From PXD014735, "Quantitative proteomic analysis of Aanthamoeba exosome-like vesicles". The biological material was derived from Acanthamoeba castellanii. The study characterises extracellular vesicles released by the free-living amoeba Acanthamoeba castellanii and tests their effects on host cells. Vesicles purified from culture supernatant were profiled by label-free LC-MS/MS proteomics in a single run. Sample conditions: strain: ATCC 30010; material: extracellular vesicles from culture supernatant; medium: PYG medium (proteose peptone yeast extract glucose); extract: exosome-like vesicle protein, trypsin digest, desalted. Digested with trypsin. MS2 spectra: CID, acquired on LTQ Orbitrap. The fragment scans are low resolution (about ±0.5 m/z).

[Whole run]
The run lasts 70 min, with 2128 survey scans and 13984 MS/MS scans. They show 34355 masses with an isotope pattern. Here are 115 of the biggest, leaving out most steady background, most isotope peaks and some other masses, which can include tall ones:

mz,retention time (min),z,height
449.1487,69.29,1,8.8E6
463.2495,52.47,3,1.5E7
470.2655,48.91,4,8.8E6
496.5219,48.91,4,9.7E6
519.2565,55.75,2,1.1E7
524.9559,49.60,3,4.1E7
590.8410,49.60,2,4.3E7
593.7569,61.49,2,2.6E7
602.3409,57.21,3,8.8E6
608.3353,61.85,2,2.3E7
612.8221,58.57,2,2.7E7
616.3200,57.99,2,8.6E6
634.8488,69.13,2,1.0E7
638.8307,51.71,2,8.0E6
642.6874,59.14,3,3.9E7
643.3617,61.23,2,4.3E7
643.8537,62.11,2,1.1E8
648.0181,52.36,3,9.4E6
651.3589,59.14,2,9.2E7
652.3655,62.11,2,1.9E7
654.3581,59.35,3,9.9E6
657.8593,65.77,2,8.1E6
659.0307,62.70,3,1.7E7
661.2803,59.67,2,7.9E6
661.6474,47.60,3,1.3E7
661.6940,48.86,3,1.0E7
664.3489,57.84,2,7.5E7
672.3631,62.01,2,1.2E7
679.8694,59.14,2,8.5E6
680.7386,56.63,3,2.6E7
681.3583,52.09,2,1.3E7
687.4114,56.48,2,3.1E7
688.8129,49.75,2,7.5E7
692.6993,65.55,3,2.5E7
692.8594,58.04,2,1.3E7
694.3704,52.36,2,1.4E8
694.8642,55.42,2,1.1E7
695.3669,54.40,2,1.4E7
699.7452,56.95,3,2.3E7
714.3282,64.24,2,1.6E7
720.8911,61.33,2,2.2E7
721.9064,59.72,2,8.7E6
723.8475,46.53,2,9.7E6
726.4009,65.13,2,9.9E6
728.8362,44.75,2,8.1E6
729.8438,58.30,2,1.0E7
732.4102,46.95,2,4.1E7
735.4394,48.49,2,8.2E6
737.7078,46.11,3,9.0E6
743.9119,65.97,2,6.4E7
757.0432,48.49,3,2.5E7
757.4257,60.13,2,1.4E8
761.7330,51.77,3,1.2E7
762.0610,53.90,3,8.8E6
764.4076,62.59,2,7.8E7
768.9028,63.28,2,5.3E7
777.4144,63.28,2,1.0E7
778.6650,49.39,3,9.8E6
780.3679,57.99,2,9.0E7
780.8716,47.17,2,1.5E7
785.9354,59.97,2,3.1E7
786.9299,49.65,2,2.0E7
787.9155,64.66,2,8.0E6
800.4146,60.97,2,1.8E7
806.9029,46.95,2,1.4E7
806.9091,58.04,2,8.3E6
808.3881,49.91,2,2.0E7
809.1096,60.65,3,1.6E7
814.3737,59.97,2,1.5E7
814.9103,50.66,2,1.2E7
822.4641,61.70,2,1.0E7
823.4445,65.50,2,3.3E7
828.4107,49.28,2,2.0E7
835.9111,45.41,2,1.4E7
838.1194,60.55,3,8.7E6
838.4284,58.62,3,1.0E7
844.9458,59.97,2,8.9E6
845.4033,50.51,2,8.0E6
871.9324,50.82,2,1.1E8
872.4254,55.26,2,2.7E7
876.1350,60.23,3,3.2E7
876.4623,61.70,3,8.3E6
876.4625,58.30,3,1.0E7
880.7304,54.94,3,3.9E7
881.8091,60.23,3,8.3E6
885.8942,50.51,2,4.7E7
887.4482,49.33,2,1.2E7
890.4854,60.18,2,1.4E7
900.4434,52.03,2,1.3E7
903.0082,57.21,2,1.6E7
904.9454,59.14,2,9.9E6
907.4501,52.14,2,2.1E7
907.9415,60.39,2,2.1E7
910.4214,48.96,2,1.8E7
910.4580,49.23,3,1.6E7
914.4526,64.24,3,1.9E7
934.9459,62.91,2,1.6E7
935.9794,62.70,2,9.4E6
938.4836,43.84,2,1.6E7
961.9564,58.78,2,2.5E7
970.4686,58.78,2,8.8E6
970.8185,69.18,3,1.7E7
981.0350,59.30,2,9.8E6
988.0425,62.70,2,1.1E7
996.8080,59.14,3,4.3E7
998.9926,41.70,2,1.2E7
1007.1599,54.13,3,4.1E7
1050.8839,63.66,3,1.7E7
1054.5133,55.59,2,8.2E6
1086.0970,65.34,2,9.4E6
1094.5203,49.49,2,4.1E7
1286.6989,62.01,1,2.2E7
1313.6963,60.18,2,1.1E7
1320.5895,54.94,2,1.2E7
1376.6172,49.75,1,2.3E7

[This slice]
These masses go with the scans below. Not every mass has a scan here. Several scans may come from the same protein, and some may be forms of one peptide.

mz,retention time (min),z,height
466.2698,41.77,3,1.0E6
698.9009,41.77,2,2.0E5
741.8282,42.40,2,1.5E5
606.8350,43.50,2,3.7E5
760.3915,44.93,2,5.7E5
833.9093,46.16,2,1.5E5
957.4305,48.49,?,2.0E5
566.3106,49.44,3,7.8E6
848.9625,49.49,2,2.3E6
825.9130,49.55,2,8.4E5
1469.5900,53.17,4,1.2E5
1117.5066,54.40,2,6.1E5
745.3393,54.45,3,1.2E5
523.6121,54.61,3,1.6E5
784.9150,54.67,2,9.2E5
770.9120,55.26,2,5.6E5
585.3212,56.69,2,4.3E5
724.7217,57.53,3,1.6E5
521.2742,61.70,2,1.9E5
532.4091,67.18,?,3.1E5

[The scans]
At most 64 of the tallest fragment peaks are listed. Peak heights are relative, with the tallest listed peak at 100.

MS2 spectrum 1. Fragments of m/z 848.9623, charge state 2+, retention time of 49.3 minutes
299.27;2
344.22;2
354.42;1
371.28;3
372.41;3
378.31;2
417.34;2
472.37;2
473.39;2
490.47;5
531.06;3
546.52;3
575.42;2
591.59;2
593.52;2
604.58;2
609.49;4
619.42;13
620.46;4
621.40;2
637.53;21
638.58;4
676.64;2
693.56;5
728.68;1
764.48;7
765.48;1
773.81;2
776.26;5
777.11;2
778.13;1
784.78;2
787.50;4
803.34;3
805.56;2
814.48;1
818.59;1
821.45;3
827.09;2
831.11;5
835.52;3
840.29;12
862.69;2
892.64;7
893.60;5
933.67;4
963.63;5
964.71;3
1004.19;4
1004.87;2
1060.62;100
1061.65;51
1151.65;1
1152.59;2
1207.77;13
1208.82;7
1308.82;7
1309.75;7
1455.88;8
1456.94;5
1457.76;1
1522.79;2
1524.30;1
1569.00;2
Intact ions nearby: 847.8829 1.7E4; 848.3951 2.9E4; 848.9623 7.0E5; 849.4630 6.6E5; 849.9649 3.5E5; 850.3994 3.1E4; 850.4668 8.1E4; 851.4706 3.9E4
Likeliest peptide: KLFTFPAGAAFGSVQR
Est. probability: 0.99
Alternatives: none
Protein: Leucine-binding protein domain-containing protein (ACA1_109120, L8GCL7)
Assignments: 546.52 is y5, 693.56 is y6, 764.48 is y7, 835.52 is y8, 892.64 is y9, 963.63 is y10, 1060.62 is y11, 531.06 is y11(2+), 1207.77 is y12, 1308.82 is y13, 1455.88 is y14, 1569.00 is y15, 490.47 is b4, 637.53 is b5, 805.56 is b7, 933.67 is b9, 1208.82 is b12, 371.28 is b3-H2O, 372.41 is b3-NH3, 473.39 is b4-NH3, 619.42 is b5-H2O, 787.50 is b7-H2O, 609.49 is a5, 840.29 is p-H2O(2+), 638.58 is b5+i, 765.48 is y7+i, 893.60 is y9+i, 964.71 is y10+i, 1061.65 is y11+i, 1309.75 is y13+i, 1456.94 is y14+i

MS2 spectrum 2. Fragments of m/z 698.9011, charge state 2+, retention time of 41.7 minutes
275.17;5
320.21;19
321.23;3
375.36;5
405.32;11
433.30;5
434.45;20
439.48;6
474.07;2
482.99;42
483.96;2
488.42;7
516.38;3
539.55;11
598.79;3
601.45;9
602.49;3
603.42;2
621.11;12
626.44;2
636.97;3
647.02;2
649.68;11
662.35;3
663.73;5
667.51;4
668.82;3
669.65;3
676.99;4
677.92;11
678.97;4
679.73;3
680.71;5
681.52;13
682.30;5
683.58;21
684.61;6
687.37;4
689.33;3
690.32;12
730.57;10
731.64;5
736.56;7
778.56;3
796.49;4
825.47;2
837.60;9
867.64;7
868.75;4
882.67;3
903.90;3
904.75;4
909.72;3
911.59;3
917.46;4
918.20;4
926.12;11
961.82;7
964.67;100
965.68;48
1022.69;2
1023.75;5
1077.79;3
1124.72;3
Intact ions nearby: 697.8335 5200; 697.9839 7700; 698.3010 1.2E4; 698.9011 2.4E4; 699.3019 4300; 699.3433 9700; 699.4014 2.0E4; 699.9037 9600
Likeliest peptide: VGYLPHEIIVTR
Est. probability: 0.99
Alternatives: none
Protein: Leucine-binding protein domain-containing protein (ACA1_109120, L8GCL7)
Assignments: 375.36 is y3, 488.42 is y4, 601.45 is y5, 730.57 is y6, 867.64 is y7, 434.45 is y7(2+), 964.67 is y8, 482.99 is y8(2+), 1077.79 is y9, 539.55 is y9(2+), 621.11 is y10(2+), 649.68 is y11(2+), 320.21 is b3, 433.30 is b4, 667.51 is b6, 796.49 is b7, 909.72 is b8, 1022.69 is b9, 778.56 is b7-H2O, 405.32 is a4, 690.32 is p-H2O(2+), 602.49 is y5+i, 731.64 is y6+i, 868.75 is y7+i, 965.68 is y8+i

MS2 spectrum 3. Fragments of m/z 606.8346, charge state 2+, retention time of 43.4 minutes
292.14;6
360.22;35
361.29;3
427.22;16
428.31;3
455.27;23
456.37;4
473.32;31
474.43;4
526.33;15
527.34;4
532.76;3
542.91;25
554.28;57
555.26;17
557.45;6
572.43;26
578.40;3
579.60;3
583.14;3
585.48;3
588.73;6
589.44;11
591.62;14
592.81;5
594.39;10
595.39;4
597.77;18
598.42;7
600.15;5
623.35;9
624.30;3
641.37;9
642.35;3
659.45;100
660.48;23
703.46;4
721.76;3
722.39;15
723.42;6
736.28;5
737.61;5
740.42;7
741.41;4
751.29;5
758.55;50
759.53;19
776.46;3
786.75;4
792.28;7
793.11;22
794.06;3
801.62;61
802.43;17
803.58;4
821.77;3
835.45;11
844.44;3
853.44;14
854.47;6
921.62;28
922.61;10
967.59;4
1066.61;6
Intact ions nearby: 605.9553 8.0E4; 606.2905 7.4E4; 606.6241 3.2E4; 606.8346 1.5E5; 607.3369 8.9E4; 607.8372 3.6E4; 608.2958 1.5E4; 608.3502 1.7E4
Likeliest peptide: AGYYVSVINVK
Est. probability: 0.99
Alternatives: none
Protein: Leucine-binding protein domain-containing protein (ACA1_109120, L8GCL7)
Assignments: 360.22 is y3, 473.32 is y4, 572.43 is y5, 659.45 is y6, 758.55 is y7, 921.62 is y8, 542.91 is y9(2+), 292.14 is b3, 455.27 is b4, 554.28 is b5, 641.37 is b6, 740.42 is b7, 853.44 is b8, 967.59 is b9, 623.35 is b6-H2O, 722.39 is b7-H2O, 835.45 is b8-H2O, 427.22 is a4, 526.33 is a5, 597.77 is p-H2O(2+), 361.29 is y3+i, 474.43 is y4+i, 555.26 is b5+i, 624.30 is b6-H2O+i, 660.48 is y6+i, 723.42 is b7-H2O+i, 759.53 is y7+i, 854.47 is b8+i, 922.61 is y8+i

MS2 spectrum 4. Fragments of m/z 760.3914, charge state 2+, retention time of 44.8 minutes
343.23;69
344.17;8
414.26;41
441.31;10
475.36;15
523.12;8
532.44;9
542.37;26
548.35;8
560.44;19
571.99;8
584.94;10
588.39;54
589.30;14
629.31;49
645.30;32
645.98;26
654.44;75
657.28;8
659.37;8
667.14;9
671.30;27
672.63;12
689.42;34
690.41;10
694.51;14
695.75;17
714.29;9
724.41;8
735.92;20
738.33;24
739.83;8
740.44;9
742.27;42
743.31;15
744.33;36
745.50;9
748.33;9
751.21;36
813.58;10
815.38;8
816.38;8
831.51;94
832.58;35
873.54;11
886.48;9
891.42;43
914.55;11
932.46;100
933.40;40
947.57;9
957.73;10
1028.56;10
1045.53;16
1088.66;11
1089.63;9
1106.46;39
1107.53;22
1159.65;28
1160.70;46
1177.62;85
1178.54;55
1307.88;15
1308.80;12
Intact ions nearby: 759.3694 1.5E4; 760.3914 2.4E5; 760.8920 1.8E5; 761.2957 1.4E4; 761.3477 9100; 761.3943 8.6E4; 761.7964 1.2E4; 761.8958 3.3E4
Likeliest peptide: LVFDLTSDSQAPAR
Est. probability: 0.99
Alternatives: none
Protein: Leucine-binding protein domain-containing protein (ACA1_109120, L8GCL7)
Assignments: 343.23 is y3, 414.26 is y4, 542.37 is y5, 629.31 is y6, 744.33 is y7, 831.51 is y8, 932.46 is y9, 1045.53 is y10, 523.12 is y10(2+), 1160.70 is y11, 654.44 is y12(2+), 475.36 is b4, 588.39 is b5, 689.42 is b6, 891.42 is b8, 1106.46 is b10, 1177.62 is b11, 1028.56 is y10-NH3, 671.30 is b6-H2O, 873.54 is b8-H2O, 1159.65 is b11-H2O, 560.44 is a5, 751.21 is p-H2O(2+), 589.30 is b5+i, 690.41 is b6+i, 745.50 is y7+i, 832.58 is y8+i, 933.40 is y9+i, 1107.53 is b10+i, 1178.54 is b11+i

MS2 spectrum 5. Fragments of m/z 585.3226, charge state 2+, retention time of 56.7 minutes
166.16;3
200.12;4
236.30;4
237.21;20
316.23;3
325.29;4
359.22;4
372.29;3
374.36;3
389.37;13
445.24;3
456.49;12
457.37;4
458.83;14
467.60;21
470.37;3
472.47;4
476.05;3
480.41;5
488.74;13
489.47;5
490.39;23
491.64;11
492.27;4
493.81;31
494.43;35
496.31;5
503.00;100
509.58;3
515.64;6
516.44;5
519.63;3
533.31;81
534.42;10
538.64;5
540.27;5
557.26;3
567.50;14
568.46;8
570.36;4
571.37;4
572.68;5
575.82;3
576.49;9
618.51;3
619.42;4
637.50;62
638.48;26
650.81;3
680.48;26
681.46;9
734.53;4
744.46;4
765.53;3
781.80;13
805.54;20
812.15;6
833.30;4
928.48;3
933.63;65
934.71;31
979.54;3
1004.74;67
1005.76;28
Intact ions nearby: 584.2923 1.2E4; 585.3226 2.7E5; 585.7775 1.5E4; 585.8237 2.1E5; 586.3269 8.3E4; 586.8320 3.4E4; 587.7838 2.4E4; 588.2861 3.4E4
Against scan 1, the neutral mass is about 527.28 Da lighter. Recurring here: that scan's b4, b5, b7 and b9. Shifted by that mass: that scan's y6 to 166.16 (y1 here), y7 to 237.21 (y2 here), y11 to 533.31 (y6 here), y12 to 680.48 (y7 here), y14 to 928.48 (y9 here).
Likeliest peptide: KLFTFPAGAAF
Est. probability: 0.99
Alternatives: none
Protein: Leucine-binding protein domain-containing protein (ACA1_109120, L8GCL7)
Assignments: 166.16 is y1, 237.21 is y2, 533.31 is y6, 680.48 is y7, 928.48 is y9, 389.37 is b3, 490.39 is b4, 637.50 is b5, 734.53 is b6, 805.54 is b7, 933.63 is b9, 467.60 is b9(2+), 1004.74 is b10, 503.00 is b10(2+), 372.29 is b3-NH3, 472.47 is b4-H2O, 619.42 is b5-H2O, 576.49 is p-H2O(2+), 534.42 is y6+i, 638.48 is b5+i, 681.46 is y7+i, 934.71 is b9+i, 1005.76 is b10+i

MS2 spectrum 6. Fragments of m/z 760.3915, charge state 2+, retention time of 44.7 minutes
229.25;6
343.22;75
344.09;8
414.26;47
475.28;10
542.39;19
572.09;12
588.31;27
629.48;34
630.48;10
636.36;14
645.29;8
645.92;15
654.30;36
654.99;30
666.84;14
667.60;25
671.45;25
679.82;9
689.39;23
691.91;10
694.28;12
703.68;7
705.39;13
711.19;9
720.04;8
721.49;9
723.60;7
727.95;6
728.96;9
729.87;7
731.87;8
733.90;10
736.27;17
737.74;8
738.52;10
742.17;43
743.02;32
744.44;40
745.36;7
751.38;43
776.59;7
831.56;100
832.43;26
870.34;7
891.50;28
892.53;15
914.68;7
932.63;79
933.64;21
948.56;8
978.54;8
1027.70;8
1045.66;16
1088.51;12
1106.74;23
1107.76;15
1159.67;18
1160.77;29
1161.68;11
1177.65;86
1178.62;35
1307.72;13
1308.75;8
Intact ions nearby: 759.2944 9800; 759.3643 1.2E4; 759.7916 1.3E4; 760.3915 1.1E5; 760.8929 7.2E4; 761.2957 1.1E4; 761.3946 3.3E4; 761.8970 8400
Same precursor as scan 4 and at about the same time. Recurring here: that scan's y5, y6, y7, y8, y9, y10, y11 and y12(2+).
Likeliest peptide: LVFDLTSDSQAPAR
Est. probability: 0.99
Alternatives: none
Protein: Leucine-binding protein domain-containing protein (ACA1_109120, L8GCL7)
Assignments: 343.22 is y3, 414.26 is y4, 542.39 is y5, 629.48 is y6, 744.44 is y7, 831.56 is y8, 932.63 is y9, 1045.66 is y10, 1160.77 is y11, 1307.72 is y12, 654.30 is y12(2+), 475.28 is b4, 588.31 is b5, 689.39 is b6, 776.59 is b7, 891.50 is b8, 978.54 is b9, 1106.74 is b10, 1177.65 is b11, 229.25 is y2-NH3, 914.68 is y9-H2O, 1027.70 is y10-H2O, 671.45 is b6-H2O, 1088.51 is b10-H2O, 1159.67 is b11-H2O, 751.38 is p-H2O(2+), 630.48 is y6+i, 745.36 is y7+i, 832.43 is y8+i, 892.53 is b8+i, 933.64 is y9+i, 1107.76 is b10+i, 1161.68 is y11+i, 1178.62 is b11+i, 1308.75 is y12+i

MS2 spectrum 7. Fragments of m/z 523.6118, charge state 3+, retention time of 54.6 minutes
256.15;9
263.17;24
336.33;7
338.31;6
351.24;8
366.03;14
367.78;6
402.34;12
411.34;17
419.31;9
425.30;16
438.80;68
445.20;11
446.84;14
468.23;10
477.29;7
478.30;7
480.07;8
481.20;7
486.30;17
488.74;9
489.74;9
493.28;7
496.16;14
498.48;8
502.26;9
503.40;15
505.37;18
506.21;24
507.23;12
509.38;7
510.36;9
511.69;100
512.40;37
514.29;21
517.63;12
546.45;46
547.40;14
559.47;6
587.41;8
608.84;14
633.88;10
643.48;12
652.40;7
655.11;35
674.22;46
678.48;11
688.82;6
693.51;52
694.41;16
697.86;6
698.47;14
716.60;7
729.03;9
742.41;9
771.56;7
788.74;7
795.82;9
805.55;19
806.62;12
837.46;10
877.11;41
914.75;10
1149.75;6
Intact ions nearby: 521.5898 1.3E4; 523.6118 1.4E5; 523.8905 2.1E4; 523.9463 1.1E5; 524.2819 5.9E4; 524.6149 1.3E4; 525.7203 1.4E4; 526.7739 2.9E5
Against scan 1, the neutral mass is about 128.10 Da lighter. Recurring here: scan 1's y5 and y6. Moved by the same mass: that scan's b5 to 509.38 (b4 here), b9 to 805.55 (b8 here).
Likeliest peptide: LFTFPAGAAFGSVQR
Est. probability: 0.99
Alternatives: none
Protein: Leucine-binding protein domain-containing protein (ACA1_109120, L8GCL7)
Assignments: 402.34 is y3, 546.45 is y5, 693.51 is y6, 446.84 is y9(2+), 655.11 is y13(2+), 509.38 is b4, 367.78 is b7(2+), 805.55 is b8, 438.80 is b9(2+), 512.40 is b10(2+), 633.88 is b13(2+), 697.86 is b14(2+), 716.60 is b7-H2O, 503.40 is b10-H2O(2+), 1149.75 is b12-H2O, 547.40 is y5+i, 694.41 is y6+i, 806.62 is b8+i

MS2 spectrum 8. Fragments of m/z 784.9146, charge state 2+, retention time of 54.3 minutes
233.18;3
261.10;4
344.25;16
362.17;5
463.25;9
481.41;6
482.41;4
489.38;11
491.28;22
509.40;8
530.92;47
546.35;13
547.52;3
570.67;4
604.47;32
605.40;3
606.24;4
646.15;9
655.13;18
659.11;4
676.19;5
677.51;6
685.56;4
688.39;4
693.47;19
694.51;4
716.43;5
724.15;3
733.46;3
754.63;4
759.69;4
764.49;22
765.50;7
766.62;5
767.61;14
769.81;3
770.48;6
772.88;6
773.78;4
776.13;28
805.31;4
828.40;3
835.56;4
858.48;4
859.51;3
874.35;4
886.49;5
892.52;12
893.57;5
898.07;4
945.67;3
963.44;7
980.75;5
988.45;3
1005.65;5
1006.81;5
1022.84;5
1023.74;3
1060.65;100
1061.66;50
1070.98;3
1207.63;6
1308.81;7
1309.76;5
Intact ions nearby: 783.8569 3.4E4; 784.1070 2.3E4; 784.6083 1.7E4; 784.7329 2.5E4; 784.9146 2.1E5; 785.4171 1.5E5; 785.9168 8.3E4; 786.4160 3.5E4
Same neutral mass as scan 7, at another charge and at about the same time. Recurring here: that scan's b4, y5, y6 and y13(2+).
Likeliest peptide: LFTFPAGAAFGSVQR
Est. probability: 0.99
Alternatives: none
Protein: Leucine-binding protein domain-containing protein (ACA1_109120, L8GCL7)
Assignments: 489.38 is y4, 546.35 is y5, 693.47 is y6, 764.49 is y7, 835.56 is y8, 892.52 is y9, 1060.65 is y11, 530.92 is y11(2+), 1207.63 is y12, 604.47 is y12(2+), 1308.81 is y13, 655.13 is y13(2+), 261.10 is b2, 362.17 is b3, 509.40 is b4, 677.51 is b6, 945.67 is y10-H2O, 646.15 is y13-H2O(2+), 344.25 is b3-H2O, 491.28 is b4-H2O, 716.43 is b7-H2O, 858.48 is b9-H2O, 1005.65 is b10-H2O, 233.18 is a2, 481.41 is a4, 776.13 is p-H2O(2+), 547.52 is y5+i, 694.51 is y6+i, 765.50 is y7+i, 893.57 is y9+i, 1061.66 is y11+i, 1309.76 is y13+i

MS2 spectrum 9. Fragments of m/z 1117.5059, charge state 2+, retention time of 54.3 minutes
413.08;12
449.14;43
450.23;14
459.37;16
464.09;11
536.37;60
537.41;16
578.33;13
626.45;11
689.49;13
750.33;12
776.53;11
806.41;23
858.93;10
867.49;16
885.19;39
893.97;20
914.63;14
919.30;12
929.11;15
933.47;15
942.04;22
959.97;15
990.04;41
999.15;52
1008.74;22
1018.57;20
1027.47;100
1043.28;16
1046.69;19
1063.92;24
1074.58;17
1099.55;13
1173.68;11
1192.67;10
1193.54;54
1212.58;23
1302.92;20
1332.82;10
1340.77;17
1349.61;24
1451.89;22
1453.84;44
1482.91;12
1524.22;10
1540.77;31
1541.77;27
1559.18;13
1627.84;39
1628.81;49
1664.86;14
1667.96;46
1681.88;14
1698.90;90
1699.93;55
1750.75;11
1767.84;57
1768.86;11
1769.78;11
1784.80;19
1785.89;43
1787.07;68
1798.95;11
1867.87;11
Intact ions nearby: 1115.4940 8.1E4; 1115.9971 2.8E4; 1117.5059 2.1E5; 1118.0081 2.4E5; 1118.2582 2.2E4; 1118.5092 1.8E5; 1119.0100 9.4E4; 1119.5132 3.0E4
Likeliest peptide: DGSTAYVSNFGLHDYASPIGY
Est. probability: 0.99
Alternatives: none
Protein: Leucine-binding protein domain-containing protein (ACA1_109120, L8GCL7)
Assignments: 449.14 is y4, 536.37 is y5, 885.19 is y8, 1192.67 is y11, 1453.84 is y13, 1540.77 is y14, 1099.55 is b11, 1212.58 is b12, 1349.61 is b13, 1627.84 is b15, 1698.90 is b16, 1785.89 is b17, 942.04 is b18(2+), 1681.88 is b16-NH3, 1767.84 is b17-H2O, 867.49 is a9 or y8-H2O, 450.23 is y4+i, 537.41 is y5+i, 1541.77 is y14+i, 1628.81 is b15+i, 1699.93 is b16+i

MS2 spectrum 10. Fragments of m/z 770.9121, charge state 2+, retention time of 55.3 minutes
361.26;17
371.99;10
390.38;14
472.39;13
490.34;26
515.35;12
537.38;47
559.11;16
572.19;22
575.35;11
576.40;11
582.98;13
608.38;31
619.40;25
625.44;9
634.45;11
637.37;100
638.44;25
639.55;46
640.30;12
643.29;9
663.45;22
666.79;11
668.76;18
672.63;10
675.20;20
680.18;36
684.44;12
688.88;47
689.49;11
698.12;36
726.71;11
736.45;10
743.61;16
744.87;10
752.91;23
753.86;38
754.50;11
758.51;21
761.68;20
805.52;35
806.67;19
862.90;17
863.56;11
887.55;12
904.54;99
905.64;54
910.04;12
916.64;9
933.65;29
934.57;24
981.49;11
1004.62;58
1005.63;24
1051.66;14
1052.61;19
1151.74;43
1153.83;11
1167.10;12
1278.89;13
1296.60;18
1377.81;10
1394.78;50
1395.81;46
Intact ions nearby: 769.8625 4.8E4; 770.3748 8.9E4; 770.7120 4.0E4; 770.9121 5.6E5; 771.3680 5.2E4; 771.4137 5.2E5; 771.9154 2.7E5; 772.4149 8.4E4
Compared with scan 1, this peptide measures about 156.10 Da lighter. Recurring here: scan 1's b4, b5, b7 and b9. Shifted by that mass: that scan's y5 to 390.38 (y4 here), y6 to 537.38 (y5 here), y7 to 608.38 (y6 here), y9 to 736.45 (y8 here), y11 to 904.54 (y10 here).
Likeliest peptide: KLFTFPAGAAFGSVQ
Est. probability: 0.99
Alternatives: none
Protein: Leucine-binding protein domain-containing protein (ACA1_109120, L8GCL7)
Assignments: 390.38 is y4, 537.38 is y5, 608.38 is y6, 736.45 is y8, 904.54 is y10, 1051.66 is y11, 490.34 is b4, 637.37 is b5, 805.52 is b7, 933.65 is b9, 1004.62 is b10, 1151.74 is b11, 1394.78 is b14, 698.12 is b14(2+), 472.39 is b4-H2O, 619.40 is b5-H2O, 916.64 is b9-NH3, 1377.81 is b14-NH3, 361.26 is a3, 638.44 is b5+i, 806.67 is b7+i, 905.64 is y10+i, 1005.63 is b10+i, 1395.81 is b14+i

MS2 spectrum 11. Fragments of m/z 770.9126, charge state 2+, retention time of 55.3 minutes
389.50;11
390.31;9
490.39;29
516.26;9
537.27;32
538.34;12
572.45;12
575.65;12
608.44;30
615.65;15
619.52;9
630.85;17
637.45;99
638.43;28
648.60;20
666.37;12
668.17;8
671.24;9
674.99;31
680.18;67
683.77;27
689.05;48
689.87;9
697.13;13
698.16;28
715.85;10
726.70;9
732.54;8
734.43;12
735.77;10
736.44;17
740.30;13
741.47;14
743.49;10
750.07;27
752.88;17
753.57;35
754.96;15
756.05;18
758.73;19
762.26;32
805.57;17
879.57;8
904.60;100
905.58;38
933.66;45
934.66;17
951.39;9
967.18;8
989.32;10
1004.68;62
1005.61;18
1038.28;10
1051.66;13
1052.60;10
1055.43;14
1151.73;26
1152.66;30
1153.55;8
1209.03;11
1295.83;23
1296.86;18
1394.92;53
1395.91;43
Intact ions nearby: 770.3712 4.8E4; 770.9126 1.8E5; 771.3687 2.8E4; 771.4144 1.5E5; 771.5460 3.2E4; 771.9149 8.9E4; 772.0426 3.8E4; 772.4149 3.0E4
The same precursor as scan 10 and at about the same time. Shared peaks include that scan's b11, b14, y4, y5, y6, y8, y10 and y11.
Likeliest peptide: KLFTFPAGAAFGSVQ
Est. probability: 0.99
Alternatives: none
Protein: Leucine-binding protein domain-containing protein (ACA1_109120, L8GCL7)
Assignments: 390.31 is y4, 537.27 is y5, 608.44 is y6, 736.44 is y8, 904.60 is y10, 1051.66 is y11, 1152.66 is y12, 389.50 is b3, 490.39 is b4, 637.45 is b5, 734.43 is b6, 805.57 is b7, 933.66 is b9, 1004.68 is b10, 1151.73 is b11, 1295.83 is b13, 648.60 is b13(2+), 1394.92 is b14, 619.52 is b5-H2O, 762.26 is p-H2O(2+), 538.34 is y5+i, 638.43 is b5+i, 905.58 is y10+i, 934.66 is b9+i, 1005.61 is b10+i, 1052.60 is y11+i, 1153.55 is y12+i, 1296.86 is b13+i, 1395.91 is b14+i

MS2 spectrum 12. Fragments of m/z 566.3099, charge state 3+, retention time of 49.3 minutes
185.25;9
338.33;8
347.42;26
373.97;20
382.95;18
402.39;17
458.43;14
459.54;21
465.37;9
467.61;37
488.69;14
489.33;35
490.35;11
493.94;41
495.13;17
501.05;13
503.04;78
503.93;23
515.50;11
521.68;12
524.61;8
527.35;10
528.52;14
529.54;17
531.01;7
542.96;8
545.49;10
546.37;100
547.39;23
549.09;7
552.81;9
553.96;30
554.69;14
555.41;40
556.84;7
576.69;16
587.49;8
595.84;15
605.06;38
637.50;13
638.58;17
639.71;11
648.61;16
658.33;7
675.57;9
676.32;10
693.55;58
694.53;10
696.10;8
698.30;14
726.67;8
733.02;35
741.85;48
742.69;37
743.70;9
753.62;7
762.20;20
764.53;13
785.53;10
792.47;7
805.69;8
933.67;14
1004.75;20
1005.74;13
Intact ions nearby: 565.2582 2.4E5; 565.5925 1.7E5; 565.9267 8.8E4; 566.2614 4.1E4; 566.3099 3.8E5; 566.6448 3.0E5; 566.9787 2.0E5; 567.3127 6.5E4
The same neutral mass as scan 1, at another charge and at about the same time. The peaks in common include that scan's b5, b7, b9, y5, y6, y7 and y11(2+).
Likeliest peptide: KLFTFPAGAAFGSVQR
Est. probability: 0.99
Alternatives: none
Protein: Leucine-binding protein domain-containing protein (ACA1_109120, L8GCL7)
Assignments: 402.39 is y3, 489.33 is y4, 546.37 is y5, 693.55 is y6, 347.42 is y6(2+), 764.53 is y7, 382.95 is y7(2+), 531.01 is y11(2+), 637.50 is b5, 805.69 is b7, 933.67 is b9, 467.61 is b9(2+), 1004.75 is b10, 503.04 is b10(2+), 576.69 is b11(2+), 648.61 is b13(2+), 698.30 is b14(2+), 762.20 is b15(2+), 675.57 is y6-H2O, 458.43 is b9-H2O(2+), 493.94 is b10-H2O(2+), 547.39 is y5+i, 694.53 is y6+i, 1005.74 is b10+i

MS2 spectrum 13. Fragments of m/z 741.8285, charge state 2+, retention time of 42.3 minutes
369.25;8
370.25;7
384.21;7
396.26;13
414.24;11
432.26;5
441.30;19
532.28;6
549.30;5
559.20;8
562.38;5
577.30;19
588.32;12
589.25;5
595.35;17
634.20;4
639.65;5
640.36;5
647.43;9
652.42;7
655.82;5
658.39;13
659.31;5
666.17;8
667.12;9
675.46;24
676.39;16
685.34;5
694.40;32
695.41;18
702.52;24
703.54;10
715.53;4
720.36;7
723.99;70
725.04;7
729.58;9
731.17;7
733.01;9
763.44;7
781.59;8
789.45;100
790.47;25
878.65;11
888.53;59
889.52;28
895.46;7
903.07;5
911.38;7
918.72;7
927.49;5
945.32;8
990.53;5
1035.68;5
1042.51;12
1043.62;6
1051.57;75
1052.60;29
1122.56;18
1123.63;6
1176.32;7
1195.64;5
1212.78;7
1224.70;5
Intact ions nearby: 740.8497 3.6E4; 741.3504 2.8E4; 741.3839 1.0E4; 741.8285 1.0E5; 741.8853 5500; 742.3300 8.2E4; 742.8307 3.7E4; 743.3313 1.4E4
Compared with scan 9, the neutral mass is about 751.35 Da lighter. Shared peaks include that scan's b12. Shifted by that mass: scan 9's y11 to 441.30 (y4 here), y13 to 702.52 (y6 here), y14 to 789.45 (y7 here).
Likeliest peptide: DGSTAYVSNFGLHD
Est. probability: 0.99
Alternatives: none
Protein: Leucine-binding protein domain-containing protein (ACA1_109120, L8GCL7)
Assignments: 384.21 is y3, 441.30 is y4, 588.32 is y5, 702.52 is y6, 789.45 is y7, 888.53 is y8, 1051.57 is y9, 1122.56 is y10, 432.26 is b5, 595.35 is b6, 694.40 is b7, 895.46 is b9, 1042.51 is b10, 1212.78 is b12, 685.34 is y6-NH3, 414.24 is b5-H2O, 577.30 is b6-H2O, 763.44 is b8-H2O, 1195.64 is b12-NH3, 675.46 is b13(2+) or y13-H2O(2+), 733.01 is p-H2O(2+), 589.25 is y5+i, 695.41 is b7+i, 703.54 is y6+i, 790.47 is y7+i, 889.52 is y8+i, 1043.62 is b10+i, 1052.60 is y9+i, 1123.63 is y10+i

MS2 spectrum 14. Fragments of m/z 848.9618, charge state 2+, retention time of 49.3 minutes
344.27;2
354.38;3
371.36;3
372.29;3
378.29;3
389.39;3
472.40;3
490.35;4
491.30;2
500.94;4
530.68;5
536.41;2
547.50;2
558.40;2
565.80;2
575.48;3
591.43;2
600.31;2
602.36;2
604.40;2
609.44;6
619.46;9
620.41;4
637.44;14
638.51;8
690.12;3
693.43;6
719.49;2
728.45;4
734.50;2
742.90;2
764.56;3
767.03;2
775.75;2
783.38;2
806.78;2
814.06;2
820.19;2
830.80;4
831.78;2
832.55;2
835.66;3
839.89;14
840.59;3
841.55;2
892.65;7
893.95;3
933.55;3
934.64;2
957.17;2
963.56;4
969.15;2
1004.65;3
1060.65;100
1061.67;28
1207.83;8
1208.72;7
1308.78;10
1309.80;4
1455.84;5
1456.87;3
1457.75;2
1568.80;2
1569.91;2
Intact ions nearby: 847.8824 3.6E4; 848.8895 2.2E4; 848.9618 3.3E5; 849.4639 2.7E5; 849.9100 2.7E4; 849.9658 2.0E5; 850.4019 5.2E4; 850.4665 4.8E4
The same precursor as scan 1 and at about the same time. Shared peaks include scan 1's y8, y9, y10, y11, y12, y13, y14 and y15.
Likeliest peptide: KLFTFPAGAAFGSVQR
Est. probability: 0.99
Alternatives: none
Protein: Leucine-binding protein domain-containing protein (ACA1_109120, L8GCL7)
Assignments: 693.43 is y6, 764.56 is y7, 835.66 is y8, 892.65 is y9, 963.56 is y10, 1060.65 is y11, 1207.83 is y12, 604.40 is y12(2+), 1308.78 is y13, 1455.84 is y14, 728.45 is y14(2+), 1568.80 is y15, 389.39 is b3, 490.35 is b4, 637.44 is b5, 734.50 is b6, 933.55 is b9, 1004.65 is b10, 1208.72 is b12, 719.49 is y14-H2O(2+), 371.36 is b3-H2O, 372.29 is b3-NH3, 619.46 is b5-H2O, 609.44 is a5, 839.89 is p-H2O(2+), 934.64 is b9+i, 1061.67 is y11+i, 1309.80 is y13+i, 1456.87 is y14+i, 1569.91 is y15+i

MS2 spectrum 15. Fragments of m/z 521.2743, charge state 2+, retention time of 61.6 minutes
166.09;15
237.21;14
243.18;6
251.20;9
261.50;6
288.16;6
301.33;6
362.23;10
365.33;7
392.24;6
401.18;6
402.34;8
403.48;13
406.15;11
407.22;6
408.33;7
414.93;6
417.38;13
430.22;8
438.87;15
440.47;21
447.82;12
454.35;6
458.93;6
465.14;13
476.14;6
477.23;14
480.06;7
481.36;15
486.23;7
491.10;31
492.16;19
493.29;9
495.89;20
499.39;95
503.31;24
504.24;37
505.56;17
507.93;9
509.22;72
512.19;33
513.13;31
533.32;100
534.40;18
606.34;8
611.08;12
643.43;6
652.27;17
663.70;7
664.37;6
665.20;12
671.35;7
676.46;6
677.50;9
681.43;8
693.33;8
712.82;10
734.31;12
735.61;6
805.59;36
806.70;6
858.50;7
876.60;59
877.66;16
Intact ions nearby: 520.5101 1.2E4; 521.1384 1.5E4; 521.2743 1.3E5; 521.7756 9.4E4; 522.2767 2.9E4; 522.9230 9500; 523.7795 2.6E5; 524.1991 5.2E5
Against scan 5, the neutral mass is about 128.10 Da lighter. The peaks in common include that scan's y1, y2 and y6. Moved by the same mass: that scan's b4 to 362.23 (b3 here), b5 to 509.22 (b4 here), b6 to 606.34 (b5 here), b7 to 677.50 (b6 here), b9 to 805.59 (b8 here).
Likeliest peptide: LFTFPAGAAF
Est. probability: 0.99
Alternatives: none
Protein: Leucine-binding protein domain-containing protein (ACA1_109120, L8GCL7)
Assignments: 166.09 is y1, 237.21 is y2, 365.33 is y4, 533.32 is y6, 362.23 is b3, 509.22 is b4, 606.34 is b5, 677.50 is b6, 734.31 is b7, 805.59 is b8, 876.60 is b9, 243.18 is b2-H2O, 858.50 is b9-H2O, 481.36 is a4, 512.19 is p-H2O(2+), 534.40 is y6+i, 806.70 is b8+i, 877.66 is b9+i

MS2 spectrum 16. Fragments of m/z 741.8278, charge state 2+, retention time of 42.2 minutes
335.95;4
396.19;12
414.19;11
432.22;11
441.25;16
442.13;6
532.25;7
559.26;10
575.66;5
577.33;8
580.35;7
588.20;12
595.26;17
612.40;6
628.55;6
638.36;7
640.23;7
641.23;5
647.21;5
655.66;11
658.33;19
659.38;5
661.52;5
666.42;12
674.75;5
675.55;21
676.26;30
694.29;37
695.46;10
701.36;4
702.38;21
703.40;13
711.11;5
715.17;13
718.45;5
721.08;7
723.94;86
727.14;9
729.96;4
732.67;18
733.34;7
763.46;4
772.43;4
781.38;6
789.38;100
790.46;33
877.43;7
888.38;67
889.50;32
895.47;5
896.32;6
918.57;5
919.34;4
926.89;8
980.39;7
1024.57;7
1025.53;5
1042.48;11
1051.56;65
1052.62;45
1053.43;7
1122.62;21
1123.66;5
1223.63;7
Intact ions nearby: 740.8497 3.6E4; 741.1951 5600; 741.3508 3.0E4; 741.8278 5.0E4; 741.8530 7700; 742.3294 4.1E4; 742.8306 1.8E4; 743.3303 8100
The same precursor as scan 13 and at about the same time. The peaks in common include scan 13's b10, y4, y5, y6, y7, y8, y9 and y10.
Likeliest peptide: DGSTAYVSNFGLHD
Est. probability: 0.99
Alternatives: none
Protein: Leucine-binding protein domain-containing protein (ACA1_109120, L8GCL7)
Assignments: 441.25 is y4, 588.20 is y5, 702.38 is y6, 789.38 is y7, 888.38 is y8, 1051.56 is y9, 1122.62 is y10, 1223.63 is y11, 612.40 is y11(2+), 432.22 is b5, 595.26 is b6, 694.29 is b7, 781.38 is b8, 895.47 is b9, 1042.48 is b10, 772.43 is y7-NH3, 414.19 is b5-H2O, 577.33 is b6-H2O, 676.26 is b7-H2O, 763.46 is b8-H2O, 877.43 is b9-H2O, 1024.57 is b10-H2O, 666.42 is a7 or b13-H2O(2+), 675.55 is b13(2+) or y13-H2O(2+), 732.67 is p-H2O(2+), 442.13 is y4+i, 695.46 is b7+i, 790.46 is y7+i, 889.50 is y8+i, 1052.62 is y9+i, 1123.66 is y10+i

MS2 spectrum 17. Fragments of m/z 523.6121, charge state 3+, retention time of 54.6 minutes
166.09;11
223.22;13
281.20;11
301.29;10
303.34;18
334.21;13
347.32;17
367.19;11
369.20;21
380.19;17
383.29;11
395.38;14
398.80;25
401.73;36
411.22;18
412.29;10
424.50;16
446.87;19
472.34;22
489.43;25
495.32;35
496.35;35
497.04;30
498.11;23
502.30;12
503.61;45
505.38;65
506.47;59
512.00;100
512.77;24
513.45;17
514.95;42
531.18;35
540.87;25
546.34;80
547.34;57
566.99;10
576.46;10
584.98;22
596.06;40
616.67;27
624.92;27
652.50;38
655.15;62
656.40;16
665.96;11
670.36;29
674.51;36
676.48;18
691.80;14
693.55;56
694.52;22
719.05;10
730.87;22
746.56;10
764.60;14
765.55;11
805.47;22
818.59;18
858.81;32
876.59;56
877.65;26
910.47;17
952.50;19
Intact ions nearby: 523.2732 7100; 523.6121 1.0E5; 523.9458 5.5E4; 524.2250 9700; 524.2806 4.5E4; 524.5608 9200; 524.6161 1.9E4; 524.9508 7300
Same neutral mass as scan 8, in a different charge state and at about the same time. The peaks in common include that scan's y4, y5, y6, y7, y11(2+) and y13(2+).
Likeliest peptide: LFTFPAGAAFGSVQR
Est. probability: 0.99
Alternatives: none
Protein: Leucine-binding protein domain-containing protein (ACA1_109120, L8GCL7)
Assignments: 303.34 is y2, 489.43 is y4, 546.34 is y5, 693.55 is y6, 347.32 is y6(2+), 764.60 is y7, 446.87 is y9(2+), 531.18 is y11(2+), 655.15 is y13(2+), 805.47 is b8, 876.59 is b9, 540.87 is b11(2+), 472.34 is y4-NH3, 676.48 is y6-NH3, 503.61 is b10-H2O(2+), 694.52 is y6+i, 877.65 is b9+i

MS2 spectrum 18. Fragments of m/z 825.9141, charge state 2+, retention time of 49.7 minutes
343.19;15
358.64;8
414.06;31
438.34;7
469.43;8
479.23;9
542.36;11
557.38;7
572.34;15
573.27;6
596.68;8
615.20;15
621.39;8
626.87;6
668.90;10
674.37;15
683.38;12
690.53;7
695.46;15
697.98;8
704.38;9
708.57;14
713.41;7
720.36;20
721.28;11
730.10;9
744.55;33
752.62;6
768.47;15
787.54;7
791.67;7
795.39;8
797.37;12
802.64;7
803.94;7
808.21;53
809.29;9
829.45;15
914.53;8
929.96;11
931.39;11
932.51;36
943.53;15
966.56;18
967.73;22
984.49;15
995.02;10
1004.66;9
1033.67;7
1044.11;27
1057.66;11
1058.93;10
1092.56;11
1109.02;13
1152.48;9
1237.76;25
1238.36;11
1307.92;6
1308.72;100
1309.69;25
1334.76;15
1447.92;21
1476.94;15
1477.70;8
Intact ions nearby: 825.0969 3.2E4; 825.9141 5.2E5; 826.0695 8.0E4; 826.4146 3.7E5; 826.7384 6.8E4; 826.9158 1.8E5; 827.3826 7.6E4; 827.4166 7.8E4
Against scan 6, the neutral mass is about 131.05 Da heavier. The peaks in common include scan 6's y3, y4, y5, y7, y9 and y12. Moved by the same mass: that scan's b10 to 1237.76 (b11 here), b11 to 1308.72 (b12 here).
Likeliest peptide: MLVFDLTSDSQAPAR
Est. probability: 0.99
Alternatives: none
Protein: Leucine-binding protein domain-containing protein (ACA1_109120, L8GCL7)
Assignments: 343.19 is y3, 414.06 is y4, 542.36 is y5, 744.55 is y7, 932.51 is y9, 1307.92 is y12, 1237.76 is b11, 1308.72 is b12, 1476.94 is b14, 914.53 is y9-H2O, 802.64 is b7-H2O, 1004.66 is b9-H2O, 1309.69 is b12+i

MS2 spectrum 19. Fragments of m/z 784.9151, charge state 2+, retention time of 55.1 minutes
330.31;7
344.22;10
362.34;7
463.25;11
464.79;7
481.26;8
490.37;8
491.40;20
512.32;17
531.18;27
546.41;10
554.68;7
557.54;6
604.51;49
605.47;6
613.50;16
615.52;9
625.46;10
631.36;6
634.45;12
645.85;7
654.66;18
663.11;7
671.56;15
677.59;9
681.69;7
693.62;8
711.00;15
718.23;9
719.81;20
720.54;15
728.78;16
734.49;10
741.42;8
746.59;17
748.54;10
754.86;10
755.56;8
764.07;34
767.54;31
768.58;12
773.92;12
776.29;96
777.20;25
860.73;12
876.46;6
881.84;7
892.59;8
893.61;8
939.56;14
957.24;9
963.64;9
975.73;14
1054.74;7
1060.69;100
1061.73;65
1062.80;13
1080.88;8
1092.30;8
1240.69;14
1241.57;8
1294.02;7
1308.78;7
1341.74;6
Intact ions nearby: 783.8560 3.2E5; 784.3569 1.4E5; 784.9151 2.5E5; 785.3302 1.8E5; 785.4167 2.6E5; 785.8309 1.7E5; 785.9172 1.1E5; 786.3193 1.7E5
Same precursor as scan 8. Recurring here: scan 8's b3, b6, y5, y7, y9, y11, y12(2+) and y13.
Likeliest peptide: LFTFPAGAAFGSVQR
Est. probability: 0.99
Alternatives: none
Protein: Leucine-binding protein domain-containing protein (ACA1_109120, L8GCL7)
Assignments: 546.41 is y5, 764.07 is y7, 892.59 is y9, 963.64 is y10, 1060.69 is y11, 604.51 is y12(2+), 1308.78 is y13, 362.34 is b3, 677.59 is b6, 734.49 is b7, 876.46 is b9, 645.85 is y13-H2O(2+), 344.22 is b3-H2O, 491.40 is b4-H2O, 481.26 is a4, 776.29 is p-H2O(2+), 1061.73 is y11+i

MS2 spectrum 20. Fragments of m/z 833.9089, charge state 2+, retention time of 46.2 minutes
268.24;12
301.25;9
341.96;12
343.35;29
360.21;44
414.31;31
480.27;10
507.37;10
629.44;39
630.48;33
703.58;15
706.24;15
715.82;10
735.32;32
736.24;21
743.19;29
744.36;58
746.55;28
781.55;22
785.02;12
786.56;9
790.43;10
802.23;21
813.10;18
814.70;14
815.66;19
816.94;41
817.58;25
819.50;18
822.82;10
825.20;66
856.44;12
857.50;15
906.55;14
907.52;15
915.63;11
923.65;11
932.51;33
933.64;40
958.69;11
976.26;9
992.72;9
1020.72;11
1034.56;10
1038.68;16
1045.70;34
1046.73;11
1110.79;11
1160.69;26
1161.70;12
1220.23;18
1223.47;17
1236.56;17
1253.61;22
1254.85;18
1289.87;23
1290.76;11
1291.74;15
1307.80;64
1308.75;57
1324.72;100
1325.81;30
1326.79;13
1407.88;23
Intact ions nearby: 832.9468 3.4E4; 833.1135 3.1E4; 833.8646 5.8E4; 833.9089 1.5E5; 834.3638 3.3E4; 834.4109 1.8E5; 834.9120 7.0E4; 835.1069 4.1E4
Compared with scan 18, this peptide measures about 15.99 Da heavier. Shared peaks include scan 18's y3, y4, y7, y9 and y12. Shifted by that mass: that scan's b11 to 1253.61, b12 to 1324.72.
Likeliest peptide: M[+15.9949]LVFDLTSDSQAPAR
Est. probability: 0.99
Alternatives: none
Protein: Leucine-binding protein domain-containing protein (ACA1_109120, L8GCL7)
Assignments: 343.35 is y3, 414.31 is y4, 629.44 is y6, 744.36 is y7, 932.51 is y9, 1045.70 is y10, 1160.69 is y11, 1307.80 is y12, 360.21 is b3, 507.37 is b4, 735.32 is b6, 923.65 is b8, 1038.68 is b9, 1253.61 is b11, 1324.72 is b12, 1236.56 is b11-NH3, 825.20 is p-H2O(2+), 1046.73 is y10+i, 1161.70 is y11+i, 1308.75 is y12+i, 1325.81 is b12+i

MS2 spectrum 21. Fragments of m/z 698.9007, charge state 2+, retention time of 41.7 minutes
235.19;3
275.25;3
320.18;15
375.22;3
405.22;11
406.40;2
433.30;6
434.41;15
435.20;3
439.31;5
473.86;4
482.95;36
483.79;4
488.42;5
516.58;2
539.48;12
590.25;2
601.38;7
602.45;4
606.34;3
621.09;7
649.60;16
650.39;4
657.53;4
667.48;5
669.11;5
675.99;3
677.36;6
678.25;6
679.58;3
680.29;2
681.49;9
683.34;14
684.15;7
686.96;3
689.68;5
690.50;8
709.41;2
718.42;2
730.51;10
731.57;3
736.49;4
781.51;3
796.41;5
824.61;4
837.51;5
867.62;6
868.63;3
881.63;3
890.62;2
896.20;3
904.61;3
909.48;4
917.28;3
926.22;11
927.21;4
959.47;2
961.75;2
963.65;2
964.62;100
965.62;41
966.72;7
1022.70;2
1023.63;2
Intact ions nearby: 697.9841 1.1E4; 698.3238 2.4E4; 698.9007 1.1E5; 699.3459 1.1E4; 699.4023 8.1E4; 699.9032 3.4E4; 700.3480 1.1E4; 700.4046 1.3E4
Same precursor as scan 2 and at about the same time. The peaks in common include scan 2's y5, y6, y7, y7(2+), y8, y8(2+), y9(2+) and y11(2+).
Likeliest peptide: VGYLPHEIIVTR
Est. probability: 0.99
Alternatives: none
Protein: Leucine-binding protein domain-containing protein (ACA1_109120, L8GCL7)
Assignments: 375.22 is y3, 488.42 is y4, 601.38 is y5, 730.51 is y6, 867.62 is y7, 434.41 is y7(2+), 964.62 is y8, 482.95 is y8(2+), 539.48 is y9(2+), 649.60 is y11(2+), 320.18 is b3, 433.30 is b4, 667.48 is b6, 796.41 is b7, 909.48 is b8, 1022.70 is b9, 405.22 is a4, 731.57 is y6+i, 868.63 is y7+i, 965.62 is y8+i

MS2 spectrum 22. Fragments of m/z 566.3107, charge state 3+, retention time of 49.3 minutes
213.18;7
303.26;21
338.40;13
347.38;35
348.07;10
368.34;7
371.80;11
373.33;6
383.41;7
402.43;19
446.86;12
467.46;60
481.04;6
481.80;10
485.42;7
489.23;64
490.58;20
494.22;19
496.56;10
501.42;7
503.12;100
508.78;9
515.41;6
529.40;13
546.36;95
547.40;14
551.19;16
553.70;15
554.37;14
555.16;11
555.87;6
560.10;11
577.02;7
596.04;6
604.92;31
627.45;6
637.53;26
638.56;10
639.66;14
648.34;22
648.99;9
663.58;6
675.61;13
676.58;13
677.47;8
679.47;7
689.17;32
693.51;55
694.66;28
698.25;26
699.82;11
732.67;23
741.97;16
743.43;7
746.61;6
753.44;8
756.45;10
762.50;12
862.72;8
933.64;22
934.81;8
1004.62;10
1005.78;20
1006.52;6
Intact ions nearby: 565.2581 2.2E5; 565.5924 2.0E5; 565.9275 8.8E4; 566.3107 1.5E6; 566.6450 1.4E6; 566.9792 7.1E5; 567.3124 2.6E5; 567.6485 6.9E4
The same neutral mass as scan 1, in a different charge state and at about the same time. Shared peaks include that scan's b5, b9, y5 and y6.
Likeliest peptide: KLFTFPAGAAFGSVQR
Est. probability: 0.99
Alternatives: none
Protein: Leucine-binding protein domain-containing protein (ACA1_109120, L8GCL7)
Assignments: 303.26 is y2, 402.43 is y3, 489.23 is y4, 546.36 is y5, 693.51 is y6, 347.38 is y6(2+), 446.86 is y9(2+), 637.53 is b5, 862.72 is b8, 933.64 is b9, 467.46 is b9(2+), 1004.62 is b10, 503.12 is b10(2+), 648.34 is b13(2+), 698.25 is b14(2+), 529.40 is y5-NH3, 639.66 is b13-H2O(2+), 689.17 is b14-H2O(2+), 547.40 is y5+i, 638.56 is b5+i, 694.66 is y6+i, 934.81 is b9+i

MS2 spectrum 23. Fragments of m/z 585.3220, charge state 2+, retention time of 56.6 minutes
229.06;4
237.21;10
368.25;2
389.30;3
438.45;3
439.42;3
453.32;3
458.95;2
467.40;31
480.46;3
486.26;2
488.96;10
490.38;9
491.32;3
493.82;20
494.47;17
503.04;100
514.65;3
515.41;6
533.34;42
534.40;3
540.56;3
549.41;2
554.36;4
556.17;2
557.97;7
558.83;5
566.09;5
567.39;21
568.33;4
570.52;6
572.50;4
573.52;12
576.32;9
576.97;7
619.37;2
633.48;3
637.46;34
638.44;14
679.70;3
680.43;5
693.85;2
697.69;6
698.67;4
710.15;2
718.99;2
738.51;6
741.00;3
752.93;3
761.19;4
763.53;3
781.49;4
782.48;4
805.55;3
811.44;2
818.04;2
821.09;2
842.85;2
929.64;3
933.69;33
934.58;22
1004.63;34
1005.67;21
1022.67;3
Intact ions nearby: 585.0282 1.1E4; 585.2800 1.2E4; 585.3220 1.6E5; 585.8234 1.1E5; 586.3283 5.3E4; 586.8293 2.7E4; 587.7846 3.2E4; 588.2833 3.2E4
Same precursor as scan 5 and at about the same time. Shared peaks include scan 5's b7, b9, b9(2+), b10, b10(2+), y2, y6 and y7.
Likeliest peptide: KLFTFPAGAAF
Est. probability: 0.99
Alternatives: none
Protein: Leucine-binding protein domain-containing protein (ACA1_109120, L8GCL7)
Assignments: 237.21 is y2, 533.34 is y6, 680.43 is y7, 781.49 is y8, 389.30 is b3, 490.38 is b4, 637.46 is b5, 805.55 is b7, 933.69 is b9, 467.40 is b9(2+), 1004.63 is b10, 503.04 is b10(2+), 763.53 is y8-H2O, 619.37 is b5-H2O, 493.82 is b10-H2O(2+), 576.32 is p-H2O(2+), 491.32 is b4+i, 534.40 is y6+i, 638.44 is b5+i, 934.58 is b9+i, 1005.67 is b10+i

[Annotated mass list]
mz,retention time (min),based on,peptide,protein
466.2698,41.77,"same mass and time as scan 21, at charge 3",VGYLPHEIIVTR,Leucine-binding protein domain-containing protein (L8GCL7)
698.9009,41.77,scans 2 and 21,VGYLPHEIIVTR,Leucine-binding protein domain-containing protein (L8GCL7)
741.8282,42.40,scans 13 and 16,DGSTAYVSNFGLHD,Leucine-binding protein domain-containing protein (L8GCL7)
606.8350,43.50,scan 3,AGYYVSVINVK,Leucine-binding protein domain-containing protein (L8GCL7)
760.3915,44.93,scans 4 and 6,LVFDLTSDSQAPAR,Leucine-binding protein domain-containing protein (L8GCL7)
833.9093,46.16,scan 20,M[+15.9949]LVFDLTSDSQAPAR,Leucine-binding protein domain-containing protein (L8GCL7)
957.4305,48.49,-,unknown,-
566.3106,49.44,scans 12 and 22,KLFTFPAGAAFGSVQR,Leucine-binding protein domain-containing protein (L8GCL7)
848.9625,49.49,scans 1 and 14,KLFTFPAGAAFGSVQR,Leucine-binding protein domain-containing protein (L8GCL7)
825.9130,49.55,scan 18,MLVFDLTSDSQAPAR,Leucine-binding protein domain-containing protein (L8GCL7)
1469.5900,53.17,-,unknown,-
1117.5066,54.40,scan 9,DGSTAYVSNFGLHDYASPIGY,Leucine-binding protein domain-containing protein (L8GCL7)
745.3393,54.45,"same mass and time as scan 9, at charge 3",DGSTAYVSNFGLHDYASPIGY,Leucine-binding protein domain-containing protein (L8GCL7)
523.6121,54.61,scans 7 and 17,LFTFPAGAAFGSVQR,Leucine-binding protein domain-containing protein (L8GCL7)
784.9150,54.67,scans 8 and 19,LFTFPAGAAFGSVQR,Leucine-binding protein domain-containing protein (L8GCL7)
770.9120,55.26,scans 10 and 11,KLFTFPAGAAFGSVQ,Leucine-binding protein domain-containing protein (L8GCL7)
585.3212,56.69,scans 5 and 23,KLFTFPAGAAF,Leucine-binding protein domain-containing protein (L8GCL7)
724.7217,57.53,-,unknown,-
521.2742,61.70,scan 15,LFTFPAGAAF,Leucine-binding protein domain-containing protein (L8GCL7)
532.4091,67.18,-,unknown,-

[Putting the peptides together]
- Scans 1, 2, 3, 4, 5, 6, 7, 8, 9, 10, 11, 12, 13, 14, 15, 16, 17, 18, 19, 20, 21, 22 and 23: 11 peptides of Leucine-binding protein domain-containing protein (ACA1_109120, L8GCL7). These scans cover residues 55-98, 105-120 and 152-166 of its 601 residues.